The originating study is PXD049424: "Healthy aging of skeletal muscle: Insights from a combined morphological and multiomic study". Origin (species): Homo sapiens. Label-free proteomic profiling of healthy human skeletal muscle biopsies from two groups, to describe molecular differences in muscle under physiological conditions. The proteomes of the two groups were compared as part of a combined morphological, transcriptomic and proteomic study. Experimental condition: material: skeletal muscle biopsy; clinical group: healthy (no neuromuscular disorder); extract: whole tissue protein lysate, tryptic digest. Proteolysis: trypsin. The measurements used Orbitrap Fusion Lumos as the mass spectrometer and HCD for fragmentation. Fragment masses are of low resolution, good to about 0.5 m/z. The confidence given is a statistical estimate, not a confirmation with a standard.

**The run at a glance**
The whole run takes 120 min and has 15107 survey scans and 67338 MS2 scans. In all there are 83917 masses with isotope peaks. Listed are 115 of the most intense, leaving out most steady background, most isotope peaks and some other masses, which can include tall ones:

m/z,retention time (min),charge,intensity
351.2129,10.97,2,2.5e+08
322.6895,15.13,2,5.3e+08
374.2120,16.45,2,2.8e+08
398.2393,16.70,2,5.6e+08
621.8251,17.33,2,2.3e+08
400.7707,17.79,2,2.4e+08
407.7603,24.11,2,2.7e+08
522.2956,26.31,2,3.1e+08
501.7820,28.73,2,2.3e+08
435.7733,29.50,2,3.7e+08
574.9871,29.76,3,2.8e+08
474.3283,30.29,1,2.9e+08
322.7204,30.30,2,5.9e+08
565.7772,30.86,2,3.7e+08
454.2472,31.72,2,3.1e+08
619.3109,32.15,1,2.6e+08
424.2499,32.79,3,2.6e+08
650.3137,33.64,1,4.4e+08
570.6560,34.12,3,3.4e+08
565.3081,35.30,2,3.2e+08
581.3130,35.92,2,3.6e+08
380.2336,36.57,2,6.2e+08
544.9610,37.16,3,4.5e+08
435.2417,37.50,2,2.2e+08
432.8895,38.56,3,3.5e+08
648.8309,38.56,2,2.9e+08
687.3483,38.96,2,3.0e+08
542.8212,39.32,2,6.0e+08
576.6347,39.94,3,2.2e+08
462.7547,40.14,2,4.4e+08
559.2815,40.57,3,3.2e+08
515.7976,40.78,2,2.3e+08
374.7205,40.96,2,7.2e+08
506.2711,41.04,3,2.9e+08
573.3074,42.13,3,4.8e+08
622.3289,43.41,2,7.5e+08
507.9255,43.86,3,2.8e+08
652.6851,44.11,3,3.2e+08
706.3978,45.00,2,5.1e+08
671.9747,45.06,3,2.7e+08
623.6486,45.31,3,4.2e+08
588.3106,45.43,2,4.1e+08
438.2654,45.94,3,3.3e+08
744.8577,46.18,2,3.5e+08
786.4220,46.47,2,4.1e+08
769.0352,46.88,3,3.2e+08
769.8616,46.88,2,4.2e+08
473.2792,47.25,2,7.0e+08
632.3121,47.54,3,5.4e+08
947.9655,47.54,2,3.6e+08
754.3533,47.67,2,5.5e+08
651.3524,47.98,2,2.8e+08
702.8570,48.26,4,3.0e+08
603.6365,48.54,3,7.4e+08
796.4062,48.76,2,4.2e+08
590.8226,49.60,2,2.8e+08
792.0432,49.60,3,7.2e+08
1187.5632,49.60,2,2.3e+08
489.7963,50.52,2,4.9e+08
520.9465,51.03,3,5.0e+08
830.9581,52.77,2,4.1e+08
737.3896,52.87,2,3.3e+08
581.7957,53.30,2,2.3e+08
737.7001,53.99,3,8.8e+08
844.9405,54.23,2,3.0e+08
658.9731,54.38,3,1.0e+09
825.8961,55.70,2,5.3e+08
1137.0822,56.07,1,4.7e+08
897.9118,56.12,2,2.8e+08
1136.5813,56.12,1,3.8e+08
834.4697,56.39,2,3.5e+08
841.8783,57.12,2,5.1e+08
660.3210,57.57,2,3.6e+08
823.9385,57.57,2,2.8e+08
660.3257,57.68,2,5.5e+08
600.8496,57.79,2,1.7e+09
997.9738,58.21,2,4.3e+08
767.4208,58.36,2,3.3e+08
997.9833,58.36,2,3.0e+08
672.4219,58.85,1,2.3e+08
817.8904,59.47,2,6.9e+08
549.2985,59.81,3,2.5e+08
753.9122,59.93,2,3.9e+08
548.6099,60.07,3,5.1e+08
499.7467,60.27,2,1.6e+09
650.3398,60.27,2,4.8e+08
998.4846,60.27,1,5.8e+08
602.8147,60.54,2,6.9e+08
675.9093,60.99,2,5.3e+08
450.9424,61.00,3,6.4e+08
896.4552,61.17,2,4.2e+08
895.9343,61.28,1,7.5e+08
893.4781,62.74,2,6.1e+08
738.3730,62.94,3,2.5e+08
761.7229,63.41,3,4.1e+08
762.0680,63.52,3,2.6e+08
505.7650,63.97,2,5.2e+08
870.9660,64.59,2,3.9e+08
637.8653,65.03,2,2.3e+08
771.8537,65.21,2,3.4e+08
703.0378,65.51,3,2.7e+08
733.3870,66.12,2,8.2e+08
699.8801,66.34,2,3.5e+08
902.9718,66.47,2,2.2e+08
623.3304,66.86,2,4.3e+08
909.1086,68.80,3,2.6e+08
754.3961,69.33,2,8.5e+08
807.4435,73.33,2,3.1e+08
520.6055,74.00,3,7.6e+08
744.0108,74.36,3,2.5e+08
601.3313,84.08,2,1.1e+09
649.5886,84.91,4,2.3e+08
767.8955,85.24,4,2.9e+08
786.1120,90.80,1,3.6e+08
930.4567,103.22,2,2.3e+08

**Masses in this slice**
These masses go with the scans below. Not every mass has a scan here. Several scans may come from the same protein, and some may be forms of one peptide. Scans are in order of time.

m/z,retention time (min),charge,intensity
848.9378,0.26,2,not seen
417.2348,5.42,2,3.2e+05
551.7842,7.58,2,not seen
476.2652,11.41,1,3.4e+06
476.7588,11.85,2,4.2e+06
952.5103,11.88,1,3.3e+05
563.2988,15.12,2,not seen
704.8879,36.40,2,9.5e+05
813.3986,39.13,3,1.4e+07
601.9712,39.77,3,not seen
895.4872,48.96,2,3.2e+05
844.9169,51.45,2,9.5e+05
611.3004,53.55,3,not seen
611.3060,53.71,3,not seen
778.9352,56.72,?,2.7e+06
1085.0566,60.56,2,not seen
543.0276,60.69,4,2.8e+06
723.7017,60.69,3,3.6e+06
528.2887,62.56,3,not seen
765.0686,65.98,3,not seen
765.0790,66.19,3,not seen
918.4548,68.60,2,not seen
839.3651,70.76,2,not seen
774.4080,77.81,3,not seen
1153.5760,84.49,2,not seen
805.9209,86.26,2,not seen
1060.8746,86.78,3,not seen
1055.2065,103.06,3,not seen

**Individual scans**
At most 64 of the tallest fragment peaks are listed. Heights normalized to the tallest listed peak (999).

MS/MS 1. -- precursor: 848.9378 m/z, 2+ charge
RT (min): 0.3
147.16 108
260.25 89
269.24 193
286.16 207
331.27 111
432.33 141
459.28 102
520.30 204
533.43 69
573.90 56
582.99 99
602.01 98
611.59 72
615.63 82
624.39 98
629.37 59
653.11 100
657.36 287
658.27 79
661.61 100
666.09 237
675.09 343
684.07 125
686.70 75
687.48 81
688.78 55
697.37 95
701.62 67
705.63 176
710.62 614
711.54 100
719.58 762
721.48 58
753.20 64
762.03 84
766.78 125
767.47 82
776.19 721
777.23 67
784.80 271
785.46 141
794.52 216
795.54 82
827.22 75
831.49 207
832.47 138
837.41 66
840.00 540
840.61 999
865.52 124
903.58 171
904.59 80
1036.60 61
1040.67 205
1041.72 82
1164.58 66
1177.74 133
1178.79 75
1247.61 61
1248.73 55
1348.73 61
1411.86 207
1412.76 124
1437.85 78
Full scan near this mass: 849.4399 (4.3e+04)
Fragment ions: 147.16 = y1 +K | 260.25 = y2 +L | 331.27 = y3 +A | 432.33 = y4 +T | 533.43 = y5 +T | 661.61 = y6 +Q | 903.58 = y9 +AGN | 1040.67 = y10 +H | 1177.74 = y11 +H | 1411.86 = y13 +PH | 784.80 = y14^2 +R | 286.16 = b2 +ER | 520.30 = b4 +PH | 657.36 = b5 +H | 794.52 = b6 +H | 865.52 = b7 +A | 1036.60 = b9 +GN | 1164.58 = b10 +Q | 582.99 = b10^2 | 684.07 = b12^2 +TT | 1437.85 = b13 +A | 719.58 = b13^2 | 776.19 = b14^2 +L | 269.24 = b2-NH3 | 1247.61 = b11-H2O | 1348.73 = b12-H2O | 675.09 = b12-H2O^2 | 710.62 = b13-H2O^2 | 629.37 = a5 | 837.41 = a7 | 840.00 = prec-H2O^2 | 658.27 = b5 M+1 | 795.54 = b6 M+1 | 904.59 = y9 M+1 | 1041.72 = y10 M+1 | 1178.79 = y11 M+1 | 1412.76 = y13 M+1
Best candidate: ERPHHHAGNQTTALK - 99%
Protein: Nebulin (NEB, P20929)

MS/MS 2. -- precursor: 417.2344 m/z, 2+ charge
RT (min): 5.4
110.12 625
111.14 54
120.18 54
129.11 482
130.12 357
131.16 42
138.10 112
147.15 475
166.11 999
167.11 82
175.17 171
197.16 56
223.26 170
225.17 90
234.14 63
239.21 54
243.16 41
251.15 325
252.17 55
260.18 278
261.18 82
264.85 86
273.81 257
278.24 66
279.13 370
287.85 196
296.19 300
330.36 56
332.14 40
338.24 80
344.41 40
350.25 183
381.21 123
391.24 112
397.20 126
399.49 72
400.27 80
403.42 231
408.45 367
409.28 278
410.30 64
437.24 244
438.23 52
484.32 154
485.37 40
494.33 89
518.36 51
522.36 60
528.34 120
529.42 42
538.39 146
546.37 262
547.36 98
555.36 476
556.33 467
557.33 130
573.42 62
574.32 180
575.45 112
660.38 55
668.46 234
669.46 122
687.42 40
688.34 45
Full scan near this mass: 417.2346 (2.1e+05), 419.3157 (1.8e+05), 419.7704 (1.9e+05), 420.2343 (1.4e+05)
Fragment ions: 147.15 = y1 +K | 260.18 = y2 +I | 397.20 = y3 +H | 484.32 = y4 +S | 555.36 = y5 +A | 278.24 = y5^2 | 668.46 = y6 +L | 166.11 = b1 +[Formyl]-H | 279.13 = b2 +L | 350.25 = b3 +A | 437.24 = b4 +S | 574.32 = b5 +H | 287.85 = b5^2 | 687.42 = b6 +I | 129.11 = y1-H2O | 332.14 = b3-H2O | 138.10 = a1 | 251.15 = a2 | 408.45 = prec-H2O^2 | 110.12 = imm H | 438.23 = b4 M+1 | 485.37 = y4 M+1 | 669.46 = y6 M+1
Best candidate: [Formyl]-HLASHIK - 85%; else something else - 15%
Protein: Nebulin (NEB, P20929)

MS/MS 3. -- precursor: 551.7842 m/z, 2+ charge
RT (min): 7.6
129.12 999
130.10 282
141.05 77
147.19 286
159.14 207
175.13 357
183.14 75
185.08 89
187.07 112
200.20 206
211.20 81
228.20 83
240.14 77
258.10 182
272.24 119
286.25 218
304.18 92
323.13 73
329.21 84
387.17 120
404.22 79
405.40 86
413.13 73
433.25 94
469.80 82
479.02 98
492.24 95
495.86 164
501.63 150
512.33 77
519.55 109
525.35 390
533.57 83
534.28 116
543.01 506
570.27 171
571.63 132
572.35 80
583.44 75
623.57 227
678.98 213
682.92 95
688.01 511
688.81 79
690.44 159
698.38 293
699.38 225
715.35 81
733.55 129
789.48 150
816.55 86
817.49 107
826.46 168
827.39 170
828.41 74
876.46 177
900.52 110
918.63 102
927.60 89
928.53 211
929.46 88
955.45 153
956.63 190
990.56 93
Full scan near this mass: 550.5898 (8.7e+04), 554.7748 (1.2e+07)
Fragment ions: 175.13 = y1 +R | 304.18 = y2 +E | 492.24 = y4 +TS | 918.63 = y8 | 185.08 = b1 +[Formyl]-R | 512.33 = b4 +VNN | 928.53 = b8 | 583.44 = a5 | 543.01 = prec-H2O^2 | 929.46 = b8 M+1
Best candidate: [Formyl]-RVNNVTSER - 65%; else something else - 35%
Protein: Nebulin (NEB, P20929), if the peptide is right

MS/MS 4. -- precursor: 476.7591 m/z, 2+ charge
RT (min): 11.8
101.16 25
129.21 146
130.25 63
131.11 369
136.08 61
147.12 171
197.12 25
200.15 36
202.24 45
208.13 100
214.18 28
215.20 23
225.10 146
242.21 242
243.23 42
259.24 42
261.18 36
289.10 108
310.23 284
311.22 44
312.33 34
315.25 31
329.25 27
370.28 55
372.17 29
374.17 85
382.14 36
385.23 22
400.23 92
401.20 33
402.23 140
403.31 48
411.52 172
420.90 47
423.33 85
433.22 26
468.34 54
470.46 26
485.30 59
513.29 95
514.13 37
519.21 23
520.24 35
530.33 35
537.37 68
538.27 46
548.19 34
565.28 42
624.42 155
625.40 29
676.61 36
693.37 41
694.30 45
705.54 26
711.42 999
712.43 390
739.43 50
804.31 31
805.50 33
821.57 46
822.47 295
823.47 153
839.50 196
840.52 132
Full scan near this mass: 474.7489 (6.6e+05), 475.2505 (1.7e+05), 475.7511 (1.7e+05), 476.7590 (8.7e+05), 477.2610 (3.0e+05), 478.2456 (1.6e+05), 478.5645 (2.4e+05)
Fragment ions: 147.12 = y1 +K | 310.23 = y2 +Y | 423.33 = y3 +L | 537.37 = y4 +N | 624.42 = y5 +S | 711.42 = y6 +S | 839.50 = y7 +Q | 242.21 = b2 +LQ | 329.25 = b3 +S | 530.33 = b5 +SN | 129.21 = y1-H2O | 693.37 = y6-H2O | 822.47 = y7-NH3 | 225.10 = b2-NH3 | 513.29 = b5-NH3 | 214.18 = a2 | 136.08 = imm Y | 514.13 = b5-NH3 M+1 | 712.43 = y6 M+1 | 823.47 = y7-NH3 M+1 | 840.52 = y7 M+1
Best candidate: LQSSNLYK - 99%
Protein: Nebulin (NEB, P20929)

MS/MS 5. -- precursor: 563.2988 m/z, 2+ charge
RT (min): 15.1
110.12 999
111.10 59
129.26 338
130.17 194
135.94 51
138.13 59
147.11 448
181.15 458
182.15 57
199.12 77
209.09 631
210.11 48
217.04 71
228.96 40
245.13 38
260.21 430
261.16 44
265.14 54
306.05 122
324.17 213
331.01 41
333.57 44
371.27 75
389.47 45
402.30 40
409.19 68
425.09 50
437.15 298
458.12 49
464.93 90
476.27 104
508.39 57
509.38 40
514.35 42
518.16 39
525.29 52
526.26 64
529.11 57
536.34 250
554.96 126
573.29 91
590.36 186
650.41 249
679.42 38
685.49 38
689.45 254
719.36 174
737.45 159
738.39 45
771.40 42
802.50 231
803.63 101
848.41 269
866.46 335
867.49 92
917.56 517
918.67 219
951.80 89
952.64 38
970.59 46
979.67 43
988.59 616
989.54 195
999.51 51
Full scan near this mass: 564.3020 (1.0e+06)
Fragment ions: 147.11 = y1 +K | 260.21 = y2 +L | 476.27 = y4 +SE | 590.36 = y5 +N | 689.45 = y6 +V | 802.50 = y7 +L | 917.56 = y8 +D | 988.59 = y9 +A | 209.09 = b2 +HA | 324.17 = b3 +D | 437.15 = b4 +L | 536.34 = b5 +V | 650.41 = b6 +N | 737.45 = b7 +S | 866.46 = b8 +E | 979.67 = b9 +L | 129.26 = y1-H2O | 371.27 = y3-H2O | 573.29 = y5-NH3 | 970.59 = y9-H2O | 306.05 = b3-H2O | 719.36 = b7-H2O | 848.41 = b8-H2O | 181.15 = a2 | 409.19 = a4 | 508.39 = a5 | 738.39 = b7 M+1 | 803.63 = y7 M+1 | 867.49 = b8 M+1 | 918.67 = y8 M+1 | 989.54 = y9 M+1
Best candidate: HADLVNSELK - 99%
Protein: Nebulin (NEB, P20929)

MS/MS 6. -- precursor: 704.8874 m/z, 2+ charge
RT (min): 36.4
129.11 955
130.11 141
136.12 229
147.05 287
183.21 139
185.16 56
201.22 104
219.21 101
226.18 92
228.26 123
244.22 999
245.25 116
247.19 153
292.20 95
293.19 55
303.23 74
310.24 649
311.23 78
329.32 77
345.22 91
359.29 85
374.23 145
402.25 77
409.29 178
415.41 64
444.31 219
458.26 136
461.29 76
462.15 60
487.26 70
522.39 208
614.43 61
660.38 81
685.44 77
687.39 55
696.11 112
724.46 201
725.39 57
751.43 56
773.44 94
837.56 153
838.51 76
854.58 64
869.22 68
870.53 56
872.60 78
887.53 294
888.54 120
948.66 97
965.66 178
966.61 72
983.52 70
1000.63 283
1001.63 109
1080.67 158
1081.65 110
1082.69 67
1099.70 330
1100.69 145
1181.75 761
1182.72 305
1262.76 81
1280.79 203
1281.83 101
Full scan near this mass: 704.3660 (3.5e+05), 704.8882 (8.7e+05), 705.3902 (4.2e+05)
Fragment ions: 147.05 = y1 +K | 310.24 = y2 +Y | 409.29 = y3 +V | 522.39 = y4 +I | 724.46 = y6 +SD | 837.56 = y7 +I | 965.66 = y8 +Q | 1080.67 = y9 +D | 1181.75 = y10 +T | 1280.79 = y11 +V | 228.26 = b2 +KV | 329.32 = b3 +T | 444.31 = b4 +D | 685.44 = b6 +QI | 887.53 = b8 +SD | 1000.63 = b9 +I | 1099.70 = b10 +V | 1262.76 = b11 +Y | 129.11 = y1-H2O | 292.20 = y2-H2O | 948.66 = y8-NH3 | 870.53 = b8-NH3 | 983.52 = b9-NH3 | 696.11 = prec-H2O^2 | 136.12 = imm Y | 725.39 = y6 M+1 | 838.51 = y7 M+1 | 888.54 = b8 M+1 | 966.61 = y8 M+1 | 1001.63 = b9 M+1 | 1100.69 = b10 M+1 | 1182.72 = y10 M+1 | 1281.83 = y11 M+1
Best candidate: KVTDQISDIVYK - 99%
Protein: Nebulin (NEB, P20929)

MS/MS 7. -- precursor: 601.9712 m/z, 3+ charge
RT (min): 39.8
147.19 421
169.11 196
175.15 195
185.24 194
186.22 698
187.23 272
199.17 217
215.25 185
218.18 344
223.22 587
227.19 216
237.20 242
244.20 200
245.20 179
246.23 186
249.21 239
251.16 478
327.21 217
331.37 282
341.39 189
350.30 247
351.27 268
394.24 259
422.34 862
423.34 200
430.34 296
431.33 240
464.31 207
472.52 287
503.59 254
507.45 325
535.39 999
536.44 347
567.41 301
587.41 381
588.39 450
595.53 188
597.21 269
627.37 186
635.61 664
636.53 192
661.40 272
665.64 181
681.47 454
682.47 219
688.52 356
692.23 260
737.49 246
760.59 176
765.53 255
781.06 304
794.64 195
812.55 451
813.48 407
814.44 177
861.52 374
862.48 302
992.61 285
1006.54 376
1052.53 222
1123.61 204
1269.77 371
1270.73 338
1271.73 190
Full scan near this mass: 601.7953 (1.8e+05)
Fragment ions: 147.19 = y1 +K | 218.18 = y2 +A | 331.37 = y3 +L | 430.34 = y4 +V | 567.41 = y5 +H | 681.47 = y6 +N | 341.39 = y6^2 | 812.55 = y7 +M | 472.52 = y8^2 +M | 1269.77 = y11 +PND | 635.61 = y11^2 | 692.23 = y12^2 +I | 760.59 = y13^2 +H | 507.45 = y13^3 | 186.22 = b2 +AN | 422.34 = b4 +VH | 535.39 = b5 +I | 861.52 = b8 +PND | 992.61 = b9 +M | 1123.61 = b10 +M | 737.49 = b13^2 +NHV | 169.11 = b2-NH3 | 423.34 = b4 M+1 | 536.44 = b5 M+1 | 682.47 = y6 M+1 | 1270.73 = y11 M+1
Best candidate: ANVHIPNDMMNHVLAK - 99%
Protein: Nebulin (NEB, P20929)

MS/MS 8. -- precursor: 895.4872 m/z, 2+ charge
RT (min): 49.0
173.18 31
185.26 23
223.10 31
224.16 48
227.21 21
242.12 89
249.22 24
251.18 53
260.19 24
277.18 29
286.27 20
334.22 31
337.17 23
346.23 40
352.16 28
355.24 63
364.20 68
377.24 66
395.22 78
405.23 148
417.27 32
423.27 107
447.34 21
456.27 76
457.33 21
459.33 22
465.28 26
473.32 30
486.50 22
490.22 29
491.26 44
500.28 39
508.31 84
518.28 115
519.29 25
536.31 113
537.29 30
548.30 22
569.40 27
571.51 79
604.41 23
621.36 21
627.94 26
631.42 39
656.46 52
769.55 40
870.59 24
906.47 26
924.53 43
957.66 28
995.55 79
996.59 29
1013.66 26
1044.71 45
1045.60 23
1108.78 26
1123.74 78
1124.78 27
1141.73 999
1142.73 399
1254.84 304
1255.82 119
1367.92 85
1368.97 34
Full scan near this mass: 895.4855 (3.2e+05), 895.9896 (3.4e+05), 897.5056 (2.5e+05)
Fragment ions: 355.24 = y3 +HAK | 456.27 = y4 +T | 569.40 = y5 +L | 656.46 = y6 +S | 769.55 = y7 +L | 870.59 = y8 +T | 957.66 = y9 +S | 1044.71 = y10 +S | 1141.73 = y11 +P | 571.51 = y11^2 | 1254.84 = y12 +L | 627.94 = y12^2 | 1367.92 = y13 +I | 173.18 = b2 +AT | 260.19 = b3 +S | 423.27 = b4 +Y | 536.31 = b5 +I | 337.17 = y3-H2O | 1123.74 = y11-H2O | 242.12 = b3-H2O | 405.23 = b4-H2O | 518.28 = b5-H2O | 631.42 = b6-H2O | 395.22 = a4 | 508.31 = a5 | 621.36 = a6 | 457.33 = y4 M+1 | 537.29 = b5 M+1 | 1045.60 = y10 M+1 | 1124.78 = y11-H2O M+1 | 1142.73 = y11 M+1 | 1255.82 = y12 M+1 | 1368.97 = y13 M+1
Best candidate: ATSYILPSSTLSLTHAK - 99%
Protein: Nebulin (NEB, P20929)

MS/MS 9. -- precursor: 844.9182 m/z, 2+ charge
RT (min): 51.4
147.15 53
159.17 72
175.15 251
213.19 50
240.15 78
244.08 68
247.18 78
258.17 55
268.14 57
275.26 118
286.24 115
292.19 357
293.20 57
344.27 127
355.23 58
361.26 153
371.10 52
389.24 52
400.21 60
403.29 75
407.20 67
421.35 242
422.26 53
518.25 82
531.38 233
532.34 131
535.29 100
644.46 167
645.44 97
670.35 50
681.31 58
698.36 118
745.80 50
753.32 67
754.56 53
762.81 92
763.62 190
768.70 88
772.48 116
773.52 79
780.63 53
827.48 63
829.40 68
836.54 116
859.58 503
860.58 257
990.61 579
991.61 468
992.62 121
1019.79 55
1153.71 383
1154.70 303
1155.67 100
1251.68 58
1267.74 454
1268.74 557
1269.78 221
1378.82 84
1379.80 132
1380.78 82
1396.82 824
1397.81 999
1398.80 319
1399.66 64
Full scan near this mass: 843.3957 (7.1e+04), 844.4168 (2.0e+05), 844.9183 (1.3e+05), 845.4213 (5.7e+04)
Fragment ions: 175.15 = y1 +R | 361.26 = y2 +W | 531.38 = y4 +GI | 644.46 = y5 +L | 772.48 = y6 +Q | 859.58 = y7 +S | 990.61 = y8 +M | 1153.71 = y9 +Y | 1267.74 = y10 +N | 1396.82 = y11 +E | 762.81 = y12^2 +K | 292.19 = b2 +YK | 421.35 = b3 +E | 535.29 = b4 +N | 698.36 = b5 +Y | 829.40 = b6 +M | 344.27 = y2-NH3 | 1378.82 = y11-H2O | 1379.80 = y11-NH3 | 275.26 = b2-NH3 | 403.29 = b3-H2O | 518.25 = b4-NH3 | 681.31 = b5-NH3 | 670.35 = a5 | 159.17 = imm W | 422.26 = b3 M+1 | 860.58 = y7 M+1 | 1154.70 = y9 M+1 | 1380.78 = y11-NH3 M+1
Best candidate: YKENYMSQLGIWR at M+1 - 99%
Protein: Nebulin (NEB, P20929)

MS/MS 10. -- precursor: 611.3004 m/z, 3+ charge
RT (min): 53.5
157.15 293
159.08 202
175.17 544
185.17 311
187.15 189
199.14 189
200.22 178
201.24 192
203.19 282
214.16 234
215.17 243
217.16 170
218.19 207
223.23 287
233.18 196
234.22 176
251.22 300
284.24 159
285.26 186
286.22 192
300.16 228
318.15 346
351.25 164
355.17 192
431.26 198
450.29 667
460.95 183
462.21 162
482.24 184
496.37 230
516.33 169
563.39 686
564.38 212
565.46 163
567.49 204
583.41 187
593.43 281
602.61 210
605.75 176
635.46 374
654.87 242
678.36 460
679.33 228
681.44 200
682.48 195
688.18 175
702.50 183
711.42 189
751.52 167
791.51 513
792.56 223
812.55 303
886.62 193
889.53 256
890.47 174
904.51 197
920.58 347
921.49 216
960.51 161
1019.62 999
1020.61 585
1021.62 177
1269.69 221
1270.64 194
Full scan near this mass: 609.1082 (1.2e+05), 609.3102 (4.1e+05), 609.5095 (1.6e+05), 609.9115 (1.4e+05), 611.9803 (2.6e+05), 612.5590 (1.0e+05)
Compared with scan 7, the neutral mass is about 27.99 Da heavier. Recurring here: that scan's y2, y5, y6, y7, y11 and y11^2. Shifted by that mass: scan 7's b2 to 214.16, b4 to 450.29, b5 to 563.39, b8 to 889.53.
Fragment ions: 218.19 = y2 +AK | 567.49 = y5 +HVL | 284.24 = y5^2 | 681.44 = y6 +N | 812.55 = y7 +M | 1269.69 = y11 | 635.46 = y11^2 | 214.16 = b2 +[Formyl]-AN | 450.29 = b4 +VH | 563.39 = b5 +I | 889.53 = b8 +PND | 201.24 = y2-NH3 | 285.26 = a3 | 751.52 = b13^2 or y13-H2O^2 | 564.38 = b5 M+1 | 890.47 = b8 M+1 | 1270.64 = y11 M+1
Best candidate: [Formyl]-ANVHIPNDMMNHVLAK - 85%; else something else - 15%
Protein: Nebulin (NEB, P20929)

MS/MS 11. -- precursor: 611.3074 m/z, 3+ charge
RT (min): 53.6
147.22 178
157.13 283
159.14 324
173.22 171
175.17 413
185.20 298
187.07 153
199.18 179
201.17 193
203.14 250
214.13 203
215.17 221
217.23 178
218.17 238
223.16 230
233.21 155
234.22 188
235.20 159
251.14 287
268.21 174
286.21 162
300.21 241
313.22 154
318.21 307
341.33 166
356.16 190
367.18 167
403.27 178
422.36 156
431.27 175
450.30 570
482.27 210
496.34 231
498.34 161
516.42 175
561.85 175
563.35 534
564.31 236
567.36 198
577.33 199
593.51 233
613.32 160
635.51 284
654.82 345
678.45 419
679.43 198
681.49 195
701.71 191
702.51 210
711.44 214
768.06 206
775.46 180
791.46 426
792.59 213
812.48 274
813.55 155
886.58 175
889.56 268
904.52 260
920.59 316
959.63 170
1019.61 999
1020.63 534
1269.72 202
The same precursor as scan 10 and at about the same time. Recurring here: scan 10's b5, b8, y2, y5, y6, y7, y11 and y11^2.
Fragment ions: 147.22 = y1 +K | 218.17 = y2 +A | 567.36 = y5 +HVL | 681.49 = y6 +N | 341.33 = y6^2 | 812.48 = y7 +M | 1269.72 = y11 | 635.51 = y11^2 | 214.13 = b2 +[Formyl]-AN | 313.22 = b3 +V | 450.30 = b4 +H | 563.35 = b5 +I | 889.56 = b8 +PND | 201.17 = y2-NH3 | 564.31 = b5 M+1 | 813.55 = y7 M+1
Best candidate: [Formyl]-ANVHIPNDMMNHVLAK - 90%
Protein: Nebulin (NEB, P20929)

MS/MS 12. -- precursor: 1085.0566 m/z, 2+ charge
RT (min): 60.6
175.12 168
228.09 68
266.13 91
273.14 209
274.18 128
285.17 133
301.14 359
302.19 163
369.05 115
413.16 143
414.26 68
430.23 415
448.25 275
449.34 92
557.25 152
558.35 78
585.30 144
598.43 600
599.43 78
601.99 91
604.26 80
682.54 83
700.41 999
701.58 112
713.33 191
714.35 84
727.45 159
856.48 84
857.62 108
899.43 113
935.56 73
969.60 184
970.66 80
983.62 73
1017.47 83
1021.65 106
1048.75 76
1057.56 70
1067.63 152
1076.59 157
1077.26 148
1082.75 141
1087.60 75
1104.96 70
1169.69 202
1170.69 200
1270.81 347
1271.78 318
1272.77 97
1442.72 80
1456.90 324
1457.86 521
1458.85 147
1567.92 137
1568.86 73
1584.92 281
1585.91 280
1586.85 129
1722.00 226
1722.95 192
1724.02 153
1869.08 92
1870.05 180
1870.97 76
Fragment ions: 175.12 = y1 +R | 598.43 = y5 | 727.45 = y6 +E | 856.48 = y7 +E | 969.60 = y8 +L | 1082.75 = y9 +L | 1169.69 = y10 +S | 1270.81 = y11 +T | 1456.90 = y12 +W | 1584.92 = y13 +Q | 1722.00 = y14 +H | 1869.08 = y15 +F | 301.14 = b2 +HY | 448.25 = b3 +F | 585.30 = b4 +H | 713.33 = b5 +Q | 899.43 = b6 +W | 1087.60 = b8 +TS | 1442.72 = b11 +LLE | 1567.92 = y13-NH3 | 430.23 = b3-H2O | 983.62 = b7-NH3 | 273.14 = a2 | 557.25 = a4 | 449.34 = b3 M+1 | 599.43 = y5 M+1 | 714.35 = b5 M+1 | 970.66 = y8 M+1 | 1271.78 = y11 M+1 | 1568.86 = y13-NH3 M+1 | 1585.91 = y13 M+1 | 1722.95 = y14 M+1
Best candidate: HYFHQWTSLLEEPNVIR - 90%
Protein: Nebulin (NEB, P20929)

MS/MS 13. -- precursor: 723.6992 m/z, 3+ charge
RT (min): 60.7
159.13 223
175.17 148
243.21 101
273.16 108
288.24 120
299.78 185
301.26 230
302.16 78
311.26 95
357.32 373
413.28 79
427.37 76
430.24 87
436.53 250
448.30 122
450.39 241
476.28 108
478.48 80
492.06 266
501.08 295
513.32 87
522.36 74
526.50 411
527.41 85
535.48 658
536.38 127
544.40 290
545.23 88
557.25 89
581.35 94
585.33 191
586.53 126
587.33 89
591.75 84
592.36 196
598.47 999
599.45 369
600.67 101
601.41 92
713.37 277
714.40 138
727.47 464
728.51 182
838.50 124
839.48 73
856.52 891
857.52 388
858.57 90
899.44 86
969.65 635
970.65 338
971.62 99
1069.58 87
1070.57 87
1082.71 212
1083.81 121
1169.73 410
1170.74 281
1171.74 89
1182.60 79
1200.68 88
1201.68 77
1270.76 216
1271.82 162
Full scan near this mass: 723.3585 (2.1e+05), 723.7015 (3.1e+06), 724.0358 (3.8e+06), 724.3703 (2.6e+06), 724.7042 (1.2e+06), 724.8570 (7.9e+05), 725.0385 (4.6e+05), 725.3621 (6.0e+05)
Same neutral mass as scan 12, in a different charge state and at about the same time. The peaks in common include scan 12's y1, y5, y6, y7, y8, y9, y10 and y11.
Fragment ions: 175.17 = y1 +R | 288.24 = y2 +I | 598.47 = y5 +PNV | 299.78 = y5^2 | 727.47 = y6 +E | 856.52 = y7 +E | 969.65 = y8 +L | 1082.71 = y9 +L | 1169.73 = y10 +S | 1270.76 = y11 +T | 301.26 = b2 +HY | 448.30 = b3 +F | 585.33 = b4 +H | 713.37 = b5 +Q | 357.32 = b5^2 | 899.44 = b6 +W | 450.39 = b6^2 | 501.08 = b7^2 +T | 544.40 = b8^2 +S | 1200.68 = b9 +L | 838.50 = y7-H2O | 430.24 = b3-H2O | 1069.58 = b8-H2O | 535.48 = b8-H2O^2 | 1182.60 = b9-H2O | 273.16 = a2 | 557.25 = b13^3 or a4 | 159.13 = imm W | 599.45 = y5 M+1 | 714.40 = b5 M+1 | 728.51 = y6 M+1 | 857.52 = y7 M+1 | 970.65 = y8 M+1 | 1083.81 = y9 M+1 | 1170.74 = y10 M+1 | 1201.68 = b9 M+1 | 1271.82 = y11 M+1
Best candidate: HYFHQWTSLLEEPNVIR - 99%
Protein: Nebulin (NEB, P20929)

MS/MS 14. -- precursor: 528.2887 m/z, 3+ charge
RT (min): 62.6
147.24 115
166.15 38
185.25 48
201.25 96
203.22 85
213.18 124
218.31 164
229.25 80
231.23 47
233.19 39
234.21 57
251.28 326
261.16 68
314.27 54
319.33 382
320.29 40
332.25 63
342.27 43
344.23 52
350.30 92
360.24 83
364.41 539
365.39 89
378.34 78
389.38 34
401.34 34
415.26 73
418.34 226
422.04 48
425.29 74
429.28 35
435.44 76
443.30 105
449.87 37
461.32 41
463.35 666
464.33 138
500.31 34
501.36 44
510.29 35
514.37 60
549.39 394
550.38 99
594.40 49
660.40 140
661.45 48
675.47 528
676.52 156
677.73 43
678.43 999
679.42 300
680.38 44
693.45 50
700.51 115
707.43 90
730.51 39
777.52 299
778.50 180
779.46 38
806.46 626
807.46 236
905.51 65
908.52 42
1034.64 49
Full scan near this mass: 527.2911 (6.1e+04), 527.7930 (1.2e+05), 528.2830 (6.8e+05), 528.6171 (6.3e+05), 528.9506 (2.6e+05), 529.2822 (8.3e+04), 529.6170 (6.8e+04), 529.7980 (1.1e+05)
Fragment ions: 147.24 = y1 +K | 218.31 = y2 +A | 319.33 = y3 +T | 418.34 = y4 +V | 549.39 = y5 +M | 678.43 = y6 +E | 777.52 = y7 +V | 389.38 = y7^2 | 908.52 = y8 +M | 251.28 = b2 +IH | 364.41 = b3 +I | 463.35 = b4 +V | 675.47 = b6 +PD | 806.46 = b7 +M | 905.51 = b8 +V | 1034.64 = b9 +E | 201.25 = y2-NH3 | 401.34 = y4-NH3 | 660.40 = y6-H2O | 233.19 = b2-H2O | 435.44 = a4 | 365.39 = b3 M+1 | 464.33 = b4 M+1 | 550.38 = y5 M+1 | 676.52 = b6 M+1 | 679.42 = y6 M+1 | 778.50 = y7 M+1 | 807.46 = b7 M+1
Best candidate: IHIVPDMVEMVTAK - 90%
Protein: Nebulin (NEB, P20929)

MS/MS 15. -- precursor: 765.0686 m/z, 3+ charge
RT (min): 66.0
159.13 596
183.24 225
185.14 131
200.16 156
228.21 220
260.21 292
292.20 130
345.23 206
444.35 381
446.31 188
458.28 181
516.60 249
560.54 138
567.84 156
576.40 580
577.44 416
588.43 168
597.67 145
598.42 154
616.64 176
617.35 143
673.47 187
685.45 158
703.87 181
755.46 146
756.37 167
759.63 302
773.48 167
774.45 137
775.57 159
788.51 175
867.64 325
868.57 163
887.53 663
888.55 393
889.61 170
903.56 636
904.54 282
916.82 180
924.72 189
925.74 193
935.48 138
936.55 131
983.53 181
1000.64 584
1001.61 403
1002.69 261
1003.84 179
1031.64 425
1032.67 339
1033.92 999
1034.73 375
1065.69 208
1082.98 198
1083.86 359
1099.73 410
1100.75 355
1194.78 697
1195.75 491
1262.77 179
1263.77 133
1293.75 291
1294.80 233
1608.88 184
Against scan 6, this peptide measures about 884.42 Da heavier. Recurring here: that scan's b2, b4, b6, b8, b9, b10 and b11. Moved by the same mass: that scan's y1 to 1031.64 (y8 here), y2 to 1194.78 (y9 here), y3 to 1293.75 (y10 here), y6 to 1608.88 (y13 here).
Fragment ions: 260.21 = y2 +LK | 446.31 = y3 +W | 560.54 = y4 +N | 673.47 = y5 +L | 788.51 = y6 +D | 903.56 = y7 +D | 1031.64 = y8 +K | 516.60 = y8^2 | 1194.78 = y9 +Y | 1293.75 = y10 +V | 703.87 = y11^2 +I | 1608.88 = y13 +SD | 925.74 = y15^2 +QI | 1033.92 = y17^2 +TD | 1082.98 = y18^2 +V | 228.21 = b2 +KV | 444.35 = b4 +TD | 685.45 = b6 +QI | 887.53 = b8 +SD | 1000.64 = b9 +I | 1099.73 = b10 +V | 1262.77 = b11 +Y | 867.64 = b15^2 | 924.72 = b16^2 +N | 916.82 = y15-H2O^2 | 755.46 = b7-NH3 | 159.13 = imm W | 888.55 = b8 M+1 | 904.54 = y7 M+1 | 1001.61 = b9 M+1 | 1032.67 = y8 M+1 | 1100.75 = b10 M+1 | 1195.75 = y9 M+1 | 1263.77 = b11 M+1 | 1294.80 = y10 M+1
Best candidate: KVTDQISDIVYKDDLNWLK - 90%
Protein: Nebulin (NEB, P20929)

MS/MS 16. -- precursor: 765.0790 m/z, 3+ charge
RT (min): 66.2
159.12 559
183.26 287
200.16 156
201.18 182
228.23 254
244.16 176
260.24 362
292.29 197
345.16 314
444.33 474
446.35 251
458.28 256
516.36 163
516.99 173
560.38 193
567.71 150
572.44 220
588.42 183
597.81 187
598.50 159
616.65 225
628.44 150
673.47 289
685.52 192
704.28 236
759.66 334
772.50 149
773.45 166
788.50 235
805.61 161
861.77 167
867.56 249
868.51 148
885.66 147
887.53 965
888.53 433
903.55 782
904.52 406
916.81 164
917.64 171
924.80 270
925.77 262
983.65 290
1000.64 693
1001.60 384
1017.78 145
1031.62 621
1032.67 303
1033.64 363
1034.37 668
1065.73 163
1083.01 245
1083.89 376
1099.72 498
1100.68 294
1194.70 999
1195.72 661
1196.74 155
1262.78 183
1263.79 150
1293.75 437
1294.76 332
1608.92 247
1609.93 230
Same precursor as scan 15 and at about the same time. Shared peaks include scan 15's y8, y8^2, y9, y10, y11^2, y13, y17^2 and y18^2.
Fragment ions: 260.24 = y2 +LK | 446.35 = y3 +W | 560.38 = y4 +N | 673.47 = y5 +L | 788.50 = y6 +D | 903.55 = y7 +D | 1031.62 = y8 +K | 516.36 = y8^2 | 1194.70 = y9 +Y | 597.81 = y9^2 | 1293.75 = y10 +V | 704.28 = y11^2 +I | 1608.92 = y13 +SD | 861.77 = y14^2 +I | 1033.64 = y17^2 +TDQ | 1083.01 = y18^2 +V | 228.23 = b2 +KV | 444.33 = b4 +TD | 572.44 = b5 +Q | 685.52 = b6 +I | 772.50 = b7 +S | 887.53 = b8 +D | 1000.64 = b9 +I | 1099.72 = b10 +V | 1262.78 = b11 +Y | 867.56 = b15^2 | 924.80 = b16^2 +N | 1017.78 = b17^2 +W | 916.81 = y15-H2O^2 | 200.16 = a2 | 159.12 = imm W | 888.53 = b8 M+1 | 904.52 = y7 M+1 | 1001.60 = b9 M+1 | 1032.67 = y8 M+1 | 1100.68 = b10 M+1 | 1195.72 = y9 M+1 | 1263.79 = b11 M+1 | 1294.76 = y10 M+1 | 1609.93 = y13 M+1
Best candidate: KVTDQISDIVYKDDLNWLK - 99%
Protein: Nebulin (NEB, P20929)

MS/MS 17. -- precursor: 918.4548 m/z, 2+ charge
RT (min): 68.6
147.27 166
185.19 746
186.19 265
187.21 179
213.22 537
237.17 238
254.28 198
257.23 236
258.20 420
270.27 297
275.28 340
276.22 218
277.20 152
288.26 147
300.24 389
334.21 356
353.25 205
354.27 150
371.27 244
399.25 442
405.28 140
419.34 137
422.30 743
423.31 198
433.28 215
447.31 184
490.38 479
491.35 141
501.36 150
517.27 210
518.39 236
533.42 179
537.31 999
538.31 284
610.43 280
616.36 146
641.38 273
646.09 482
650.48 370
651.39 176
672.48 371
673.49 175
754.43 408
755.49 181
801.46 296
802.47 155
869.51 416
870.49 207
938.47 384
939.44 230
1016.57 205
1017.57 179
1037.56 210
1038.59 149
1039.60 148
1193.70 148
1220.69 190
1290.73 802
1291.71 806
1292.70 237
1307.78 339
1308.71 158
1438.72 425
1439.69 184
Fragment ions: 147.27 = y1 +K | 275.28 = y2 +Q | 422.30 = y3 +F | 537.31 = y4 +D | 650.48 = y5 +L | 801.46 = y6 +C[Trioxidation] | 938.47 = y7 +H | 1037.56 = y8 +V | 1193.70 = y10 +GV | 1290.73 = y11 +P | 646.09 = y11^2 | 213.22 = b2 +VI | 270.27 = b3 +G | 399.25 = b4 +E | 257.23 = y2-H2O | 258.20 = y2-NH3 | 405.28 = y3-NH3 | 185.19 = a2 | 371.27 = a4 | 518.39 = a5 | 672.48 = a7 | 423.31 = y3 M+1 | 538.31 = y4 M+1 | 651.39 = y5 M+1 | 802.47 = y6 M+1 | 939.44 = y7 M+1 | 1038.59 = y8 M+1 | 1291.71 = y11 M+1
Best candidate: VIGEFPGVVHC[Trioxidation]LDFQK - 90%
Protein: Nebulin (NEB, P20929)

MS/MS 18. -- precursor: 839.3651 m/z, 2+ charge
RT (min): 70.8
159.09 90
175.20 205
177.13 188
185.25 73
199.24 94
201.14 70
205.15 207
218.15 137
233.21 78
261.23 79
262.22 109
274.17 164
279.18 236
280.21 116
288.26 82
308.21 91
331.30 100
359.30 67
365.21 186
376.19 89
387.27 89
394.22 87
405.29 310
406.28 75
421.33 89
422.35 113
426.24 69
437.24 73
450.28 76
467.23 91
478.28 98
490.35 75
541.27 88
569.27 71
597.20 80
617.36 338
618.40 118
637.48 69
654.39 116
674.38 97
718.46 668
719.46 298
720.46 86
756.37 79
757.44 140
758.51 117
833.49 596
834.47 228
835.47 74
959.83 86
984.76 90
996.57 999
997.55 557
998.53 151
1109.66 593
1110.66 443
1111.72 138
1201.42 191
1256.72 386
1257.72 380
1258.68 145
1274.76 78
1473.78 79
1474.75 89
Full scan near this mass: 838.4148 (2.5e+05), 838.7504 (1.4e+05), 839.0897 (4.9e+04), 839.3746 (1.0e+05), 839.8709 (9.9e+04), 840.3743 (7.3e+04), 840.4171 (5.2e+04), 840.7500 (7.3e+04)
Fragment ions: 175.20 = y1 +R | 274.17 = y2 +V | 405.29 = y3 +M | 617.36 = y5 +PD | 718.46 = y6 +T | 833.49 = y7 +D | 996.57 = y8 +Y | 1109.66 = y9 +L | 1256.72 = y10 +F | 1473.78 = y12 +GC[Carbamidomethyl] | 205.15 = b2 +GF | 262.22 = b3 +G | 422.35 = b4 +C[Carbamidomethyl] | 569.27 = b5 +F | 387.27 = y3-H2O | 177.13 = a2 | 394.22 = a4 | 541.27 = a5 | 654.39 = a6 | 406.28 = y3 M+1 | 618.40 = y5 M+1 | 719.46 = y6 M+1 | 834.47 = y7 M+1 | 997.55 = y8 M+1 | 1110.66 = y9 M+1 | 1257.72 = y10 M+1 | 1474.75 = y12 M+1
Best candidate: GFGC[Carbamidomethyl]FLYDTPDMVR - 90%
Protein: Nebulin (NEB, P20929)

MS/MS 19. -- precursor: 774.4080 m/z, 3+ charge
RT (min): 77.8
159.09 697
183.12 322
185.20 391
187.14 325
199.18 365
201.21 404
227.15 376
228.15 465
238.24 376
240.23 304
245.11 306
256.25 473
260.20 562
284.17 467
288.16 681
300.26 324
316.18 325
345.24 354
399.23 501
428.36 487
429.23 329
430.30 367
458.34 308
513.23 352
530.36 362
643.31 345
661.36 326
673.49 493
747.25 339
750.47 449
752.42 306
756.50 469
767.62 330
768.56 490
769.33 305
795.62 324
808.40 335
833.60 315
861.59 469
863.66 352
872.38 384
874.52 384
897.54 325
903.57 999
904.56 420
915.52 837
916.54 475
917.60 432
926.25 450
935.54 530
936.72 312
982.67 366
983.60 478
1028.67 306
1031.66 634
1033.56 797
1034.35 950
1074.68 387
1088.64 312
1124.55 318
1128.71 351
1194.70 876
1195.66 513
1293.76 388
Relative to scan 16, this peptide measures about 27.99 Da heavier. Recurring here: scan 16's y2, y5, y7, y8, y9, y10, y14^2 and y17^2. Shifted by that mass: that scan's b2 to 256.25, b8 to 915.52, b9 to 1028.67.
Fragment ions: 260.20 = y2 +LK | 673.49 = y5 +LNW | 903.57 = y7 +DD | 1031.66 = y8 +K | 1194.70 = y9 +Y | 1293.76 = y10 +V | 861.59 = y14^2 | 1033.56 = y17^2 +TDQ | 256.25 = b2 +[Formyl]-KV | 915.52 = b8 | 458.34 = b8^2 | 1028.67 = b9 +I | 767.62 = b13^2 | 428.36 = y3-H2O | 238.24 = b2-H2O | 897.54 = b8-H2O | 228.15 = a2 | 768.56 = prec-H2O^3 | 159.09 = imm W | 904.56 = y7 M+1 | 916.54 = b8 M+1 | 1195.66 = y9 M+1
Best candidate: [Formyl]-KVTDQISDIVYKDDLNWLK - 75%; else K[Formyl]VTDQISDIVYKDDLNWLK - 10%; else something else - 15%
The site of the modification is ambiguous.
Protein: Nebulin (NEB, P20929)

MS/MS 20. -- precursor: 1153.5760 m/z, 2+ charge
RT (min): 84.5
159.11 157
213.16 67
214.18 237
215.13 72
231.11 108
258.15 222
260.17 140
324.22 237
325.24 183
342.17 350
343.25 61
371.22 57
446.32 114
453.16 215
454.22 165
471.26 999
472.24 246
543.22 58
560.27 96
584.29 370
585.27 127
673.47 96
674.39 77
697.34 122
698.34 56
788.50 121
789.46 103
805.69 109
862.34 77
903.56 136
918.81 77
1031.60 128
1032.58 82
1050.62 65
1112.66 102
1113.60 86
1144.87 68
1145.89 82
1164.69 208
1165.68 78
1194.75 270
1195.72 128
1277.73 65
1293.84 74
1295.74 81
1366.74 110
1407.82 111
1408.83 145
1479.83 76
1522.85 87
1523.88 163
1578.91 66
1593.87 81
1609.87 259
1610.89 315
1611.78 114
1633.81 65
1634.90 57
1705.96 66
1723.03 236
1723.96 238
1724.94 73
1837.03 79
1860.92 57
Fragment ions: 260.17 = y2 +LK | 446.32 = y3 +W | 560.27 = y4 +N | 673.47 = y5 +L | 788.50 = y6 +D | 903.56 = y7 +D | 1031.60 = y8 +K | 1194.75 = y9 +Y | 1293.84 = y10 +V | 1407.82 = y11 +N | 1522.85 = y12 +D | 1609.87 = y13 +S | 805.69 = y13^2 | 1723.03 = y14 +L | 862.34 = y14^2 | 918.81 = y15^2 +I | 214.18 = b2 +[Formyl]-NA | 342.17 = b3 +Q | 471.26 = b4 +E | 584.29 = b5 +I | 697.34 = b6 +L | 1112.66 = b10 | 1633.81 = b14 | 1860.92 = b16 +LN | 543.22 = y4-NH3 | 1705.96 = y14-NH3 | 324.22 = b3-H2O | 453.16 = b4-H2O | 1144.87 = prec-H2O^2 | 159.11 = imm W | 472.24 = b4 M+1 | 585.27 = b5 M+1 | 698.34 = b6 M+1 | 1032.58 = y8 M+1 | 1113.60 = b10 M+1 | 1195.72 = y9 M+1 | 1610.89 = y13 M+1 | 1634.90 = b14 M+1 | 1723.96 = y14 M+1
Best candidate: [Formyl]-NAQEILSDNVYKDDLNWLK - 90%
Protein: Nebulin (NEB, P20929)

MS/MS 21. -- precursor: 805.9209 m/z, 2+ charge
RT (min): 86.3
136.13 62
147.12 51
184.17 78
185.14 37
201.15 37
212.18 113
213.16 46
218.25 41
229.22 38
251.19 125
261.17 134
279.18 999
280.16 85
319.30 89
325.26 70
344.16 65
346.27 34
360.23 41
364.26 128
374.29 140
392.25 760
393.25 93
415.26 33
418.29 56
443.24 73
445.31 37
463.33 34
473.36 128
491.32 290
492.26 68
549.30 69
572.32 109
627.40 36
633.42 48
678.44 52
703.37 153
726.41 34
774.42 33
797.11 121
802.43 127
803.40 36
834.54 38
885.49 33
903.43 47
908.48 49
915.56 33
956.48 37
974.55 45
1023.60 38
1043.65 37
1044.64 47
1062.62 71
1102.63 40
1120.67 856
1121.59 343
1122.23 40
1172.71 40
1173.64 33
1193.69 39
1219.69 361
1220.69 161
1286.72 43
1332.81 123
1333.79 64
Against scan 14, the neutral mass is about 27.98 Da heavier. The peaks in common include that scan's y1, y2, y3, y4, y5, y6 and y8. Shifted by that mass: that scan's b2 to 279.18, b3 to 392.25, b4 to 491.32, b6 to 703.37, b7 to 834.54.
Fragment ions: 147.12 = y1 +K | 218.25 = y2 +A | 319.30 = y3 +T | 418.29 = y4 +V | 549.30 = y5 +M | 678.44 = y6 +E | 908.48 = y8 +MV | 1023.60 = y9 +D | 1120.67 = y10 +P | 1219.69 = y11 +V | 1332.81 = y12 +I | 279.18 = b2 +[Formyl]-IH | 392.25 = b3 +I | 491.32 = b4 +V | 703.37 = b6 +PD | 834.54 = b7 +M | 1062.62 = b9 +VE | 1193.69 = b10 +M | 201.15 = y2-NH3 | 1102.63 = y10-H2O | 261.17 = b2-H2O | 374.29 = b3-H2O | 473.36 = b4-H2O | 915.56 = b8-H2O | 1044.64 = b9-H2O | 251.19 = a2 | 364.26 = a3 | 463.33 = a4 | 797.11 = prec-H2O^2 | 393.25 = b3 M+1 | 492.26 = b4 M+1 | 1121.59 = y10 M+1 | 1220.69 = y11 M+1 | 1333.79 = y12 M+1
Best candidate: [Formyl]-IHIVPDMVEMVTAK - 85%; else something else - 15%
Protein: Nebulin (NEB, P20929)

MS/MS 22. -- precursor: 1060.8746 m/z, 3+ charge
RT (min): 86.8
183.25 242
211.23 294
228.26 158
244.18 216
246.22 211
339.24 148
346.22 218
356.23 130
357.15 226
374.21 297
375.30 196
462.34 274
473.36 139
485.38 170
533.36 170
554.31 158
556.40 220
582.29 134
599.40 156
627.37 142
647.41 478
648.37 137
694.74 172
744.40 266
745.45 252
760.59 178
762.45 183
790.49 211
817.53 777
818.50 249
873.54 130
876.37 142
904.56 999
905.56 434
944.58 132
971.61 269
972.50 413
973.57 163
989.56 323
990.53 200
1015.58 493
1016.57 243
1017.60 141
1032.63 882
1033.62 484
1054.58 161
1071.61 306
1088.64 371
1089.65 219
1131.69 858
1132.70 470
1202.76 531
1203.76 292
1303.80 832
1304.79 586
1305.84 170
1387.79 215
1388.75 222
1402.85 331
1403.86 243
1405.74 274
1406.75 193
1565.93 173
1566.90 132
Fragment ions: 246.22 = y2 +VK | 375.30 = y3 +E | 462.34 = y4 +S | 533.36 = y5 +A | 647.41 = y6 +N | 760.59 = y7 +I | 817.53 = y8 +G | 904.56 = y9 +S | 1032.63 = y10 +Q | 1131.69 = y11 +V | 1202.76 = y12 +A | 1303.80 = y13 +T | 1402.85 = y14 +V | 1565.93 = y15 +Y | 244.18 = b2 +EN | 485.38 = b4 +LQ | 599.40 = b5 +N | 762.45 = b6 +Y | 876.37 = b7 +N | 989.56 = b8 +L | 1088.64 = b9 +V | 1405.74 = b12 +TDT | 228.26 = y2-H2O | 1015.58 = y10-NH3 | 339.24 = b3-H2O | 582.29 = b5-NH3 | 744.40 = b6-H2O | 971.61 = b8-H2O | 972.50 = b8-NH3 | 1071.61 = b9-NH3 | 1387.79 = b12-H2O | 1388.75 = b12-NH3 | 648.37 = y6 M+1 | 818.50 = y8 M+1 | 905.56 = y9 M+1 | 973.57 = b8-NH3 M+1 | 990.53 = b8 M+1 | 1016.57 = y10-NH3 M+1 | 1033.62 = y10 M+1 | 1089.65 = b9 M+1 | 1132.70 = y11 M+1 | 1203.76 = y12 M+1 | 1406.75 = b12 M+1 | 1566.90 = y15 M+1
Best candidate: ENLQNYNLVTDTPLYVTAVQSGINASEVK - 99%
Protein: Nebulin (NEB, P20929)

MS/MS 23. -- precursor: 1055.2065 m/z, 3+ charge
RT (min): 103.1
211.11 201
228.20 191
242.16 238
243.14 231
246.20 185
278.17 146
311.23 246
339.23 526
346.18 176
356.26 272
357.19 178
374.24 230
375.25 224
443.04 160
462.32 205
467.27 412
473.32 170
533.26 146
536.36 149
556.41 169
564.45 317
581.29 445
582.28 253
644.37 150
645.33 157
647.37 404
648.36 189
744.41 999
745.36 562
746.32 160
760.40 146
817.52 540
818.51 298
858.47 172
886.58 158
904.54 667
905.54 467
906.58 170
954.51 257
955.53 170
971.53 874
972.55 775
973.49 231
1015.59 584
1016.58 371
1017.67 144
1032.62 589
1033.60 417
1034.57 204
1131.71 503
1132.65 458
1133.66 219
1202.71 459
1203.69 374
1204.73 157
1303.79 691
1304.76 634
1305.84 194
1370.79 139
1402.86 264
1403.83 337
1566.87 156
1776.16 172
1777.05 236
Against scan 22, the neutral mass is about 17.00 Da lighter. Recurring here: that scan's y7, y8, y9, y10, y11, y12, y13 and y14.
Fragment ions: 246.20 = y2 +VK | 375.25 = y3 +E | 462.32 = y4 +S | 533.26 = y5 +A | 647.37 = y6 +N | 760.40 = y7 +I | 817.52 = y8 +G | 904.54 = y9 +S | 1032.62 = y10 +Q | 1131.71 = y11 +V | 1202.71 = y12 +A | 1303.79 = y13 +T | 1402.86 = y14 +V | 1776.16 = y17 +PLY | 536.36 = b9^2 | 644.37 = b11^2 +TD | 228.20 = y2-H2O | 886.58 = y9-H2O | 1015.59 = y10-NH3 | 339.23 = b3-H2O | 467.27 = b4-H2O | 581.29 = b5-H2O | 744.41 = b6-H2O | 954.51 = b8-H2O | 1370.79 = b12-H2O | 648.36 = y6 M+1 | 745.36 = b6-H2O M+1 | 818.51 = y8 M+1 | 905.54 = y9 M+1 | 1016.58 = y10-NH3 M+1 | 1033.60 = y10 M+1 | 1203.69 = y12 M+1 | 1304.76 = y13 M+1
Best candidate: ENLQNYN[Ammonia-loss]LVTDTPLYVTAVQSGINASEVK - 55%; else ENLQN[Ammonia-loss]YNLVTDTPLYVTAVQSGINASEVK - 10%; else something else - 35%
The site of the modification is ambiguous.
Protein: Nebulin (NEB, P20929), if the peptide is right

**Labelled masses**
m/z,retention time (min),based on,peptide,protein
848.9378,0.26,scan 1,ERPHHHAGNQTTALK,NEB
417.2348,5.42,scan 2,[Formyl]-HLASHIK,NEB
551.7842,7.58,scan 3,[Formyl]-RVNNVTSER (uncertain),"NEB, if the peptide is right"
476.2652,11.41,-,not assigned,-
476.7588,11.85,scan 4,LQSSNLYK,NEB
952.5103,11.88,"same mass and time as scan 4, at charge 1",LQSSNLYK,NEB
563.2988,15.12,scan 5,HADLVNSELK,NEB
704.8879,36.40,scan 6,KVTDQISDIVYK,NEB
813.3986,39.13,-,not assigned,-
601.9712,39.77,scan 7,ANVHIPNDMMNHVLAK,NEB
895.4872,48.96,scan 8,ATSYILPSSTLSLTHAK,NEB
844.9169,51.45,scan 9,YKENYMSQLGIWR at M+1,NEB
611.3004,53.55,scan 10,[Formyl]-ANVHIPNDMMNHVLAK,NEB
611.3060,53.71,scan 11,[Formyl]-ANVHIPNDMMNHVLAK,NEB
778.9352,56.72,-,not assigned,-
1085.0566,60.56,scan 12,HYFHQWTSLLEEPNVIR,NEB
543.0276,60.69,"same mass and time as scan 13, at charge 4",HYFHQWTSLLEEPNVIR,NEB
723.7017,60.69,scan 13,HYFHQWTSLLEEPNVIR,NEB
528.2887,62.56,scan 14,IHIVPDMVEMVTAK,NEB
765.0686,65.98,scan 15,KVTDQISDIVYKDDLNWLK,NEB
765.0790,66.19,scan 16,KVTDQISDIVYKDDLNWLK,NEB
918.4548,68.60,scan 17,VIGEFPGVVHC[Trioxidation]LDFQK,NEB
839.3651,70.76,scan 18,GFGC[Carbamidomethyl]FLYDTPDMVR,NEB
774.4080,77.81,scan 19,[Formyl]-KVTDQISDIVYKDDLNWLK (site uncertain),NEB
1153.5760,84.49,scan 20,[Formyl]-NAQEILSDNVYKDDLNWLK,NEB
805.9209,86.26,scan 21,[Formyl]-IHIVPDMVEMVTAK,NEB
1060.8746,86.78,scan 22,ENLQNYNLVTDTPLYVTAVQSGINASEVK,NEB
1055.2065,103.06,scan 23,ENLQNYN[Ammonia-loss]LVTDTPLYVTAVQSGINASEVK (uncertain),"NEB, if the peptide is right"

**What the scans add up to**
- Scans 1, 2, 4, 5, 6, 7, 8, 9, 10, 11, 12, 13, 14, 15, 16, 17, 18, 19, 20, 21 and 22: 15 peptides of Nebulin (NEB, P20929). These scans cover residues 6186-6195, 6212-6227, 6243-6258, 6271-6287, 6290-6308, 6341-6369, 6414-6430, 6434-6440, 6490-6503, 6535-6553, 6645-6652, 6801-6814, 6904-6918 and 7002-7014 of its 8525 residues. Scans 3 and 23 may belong here too.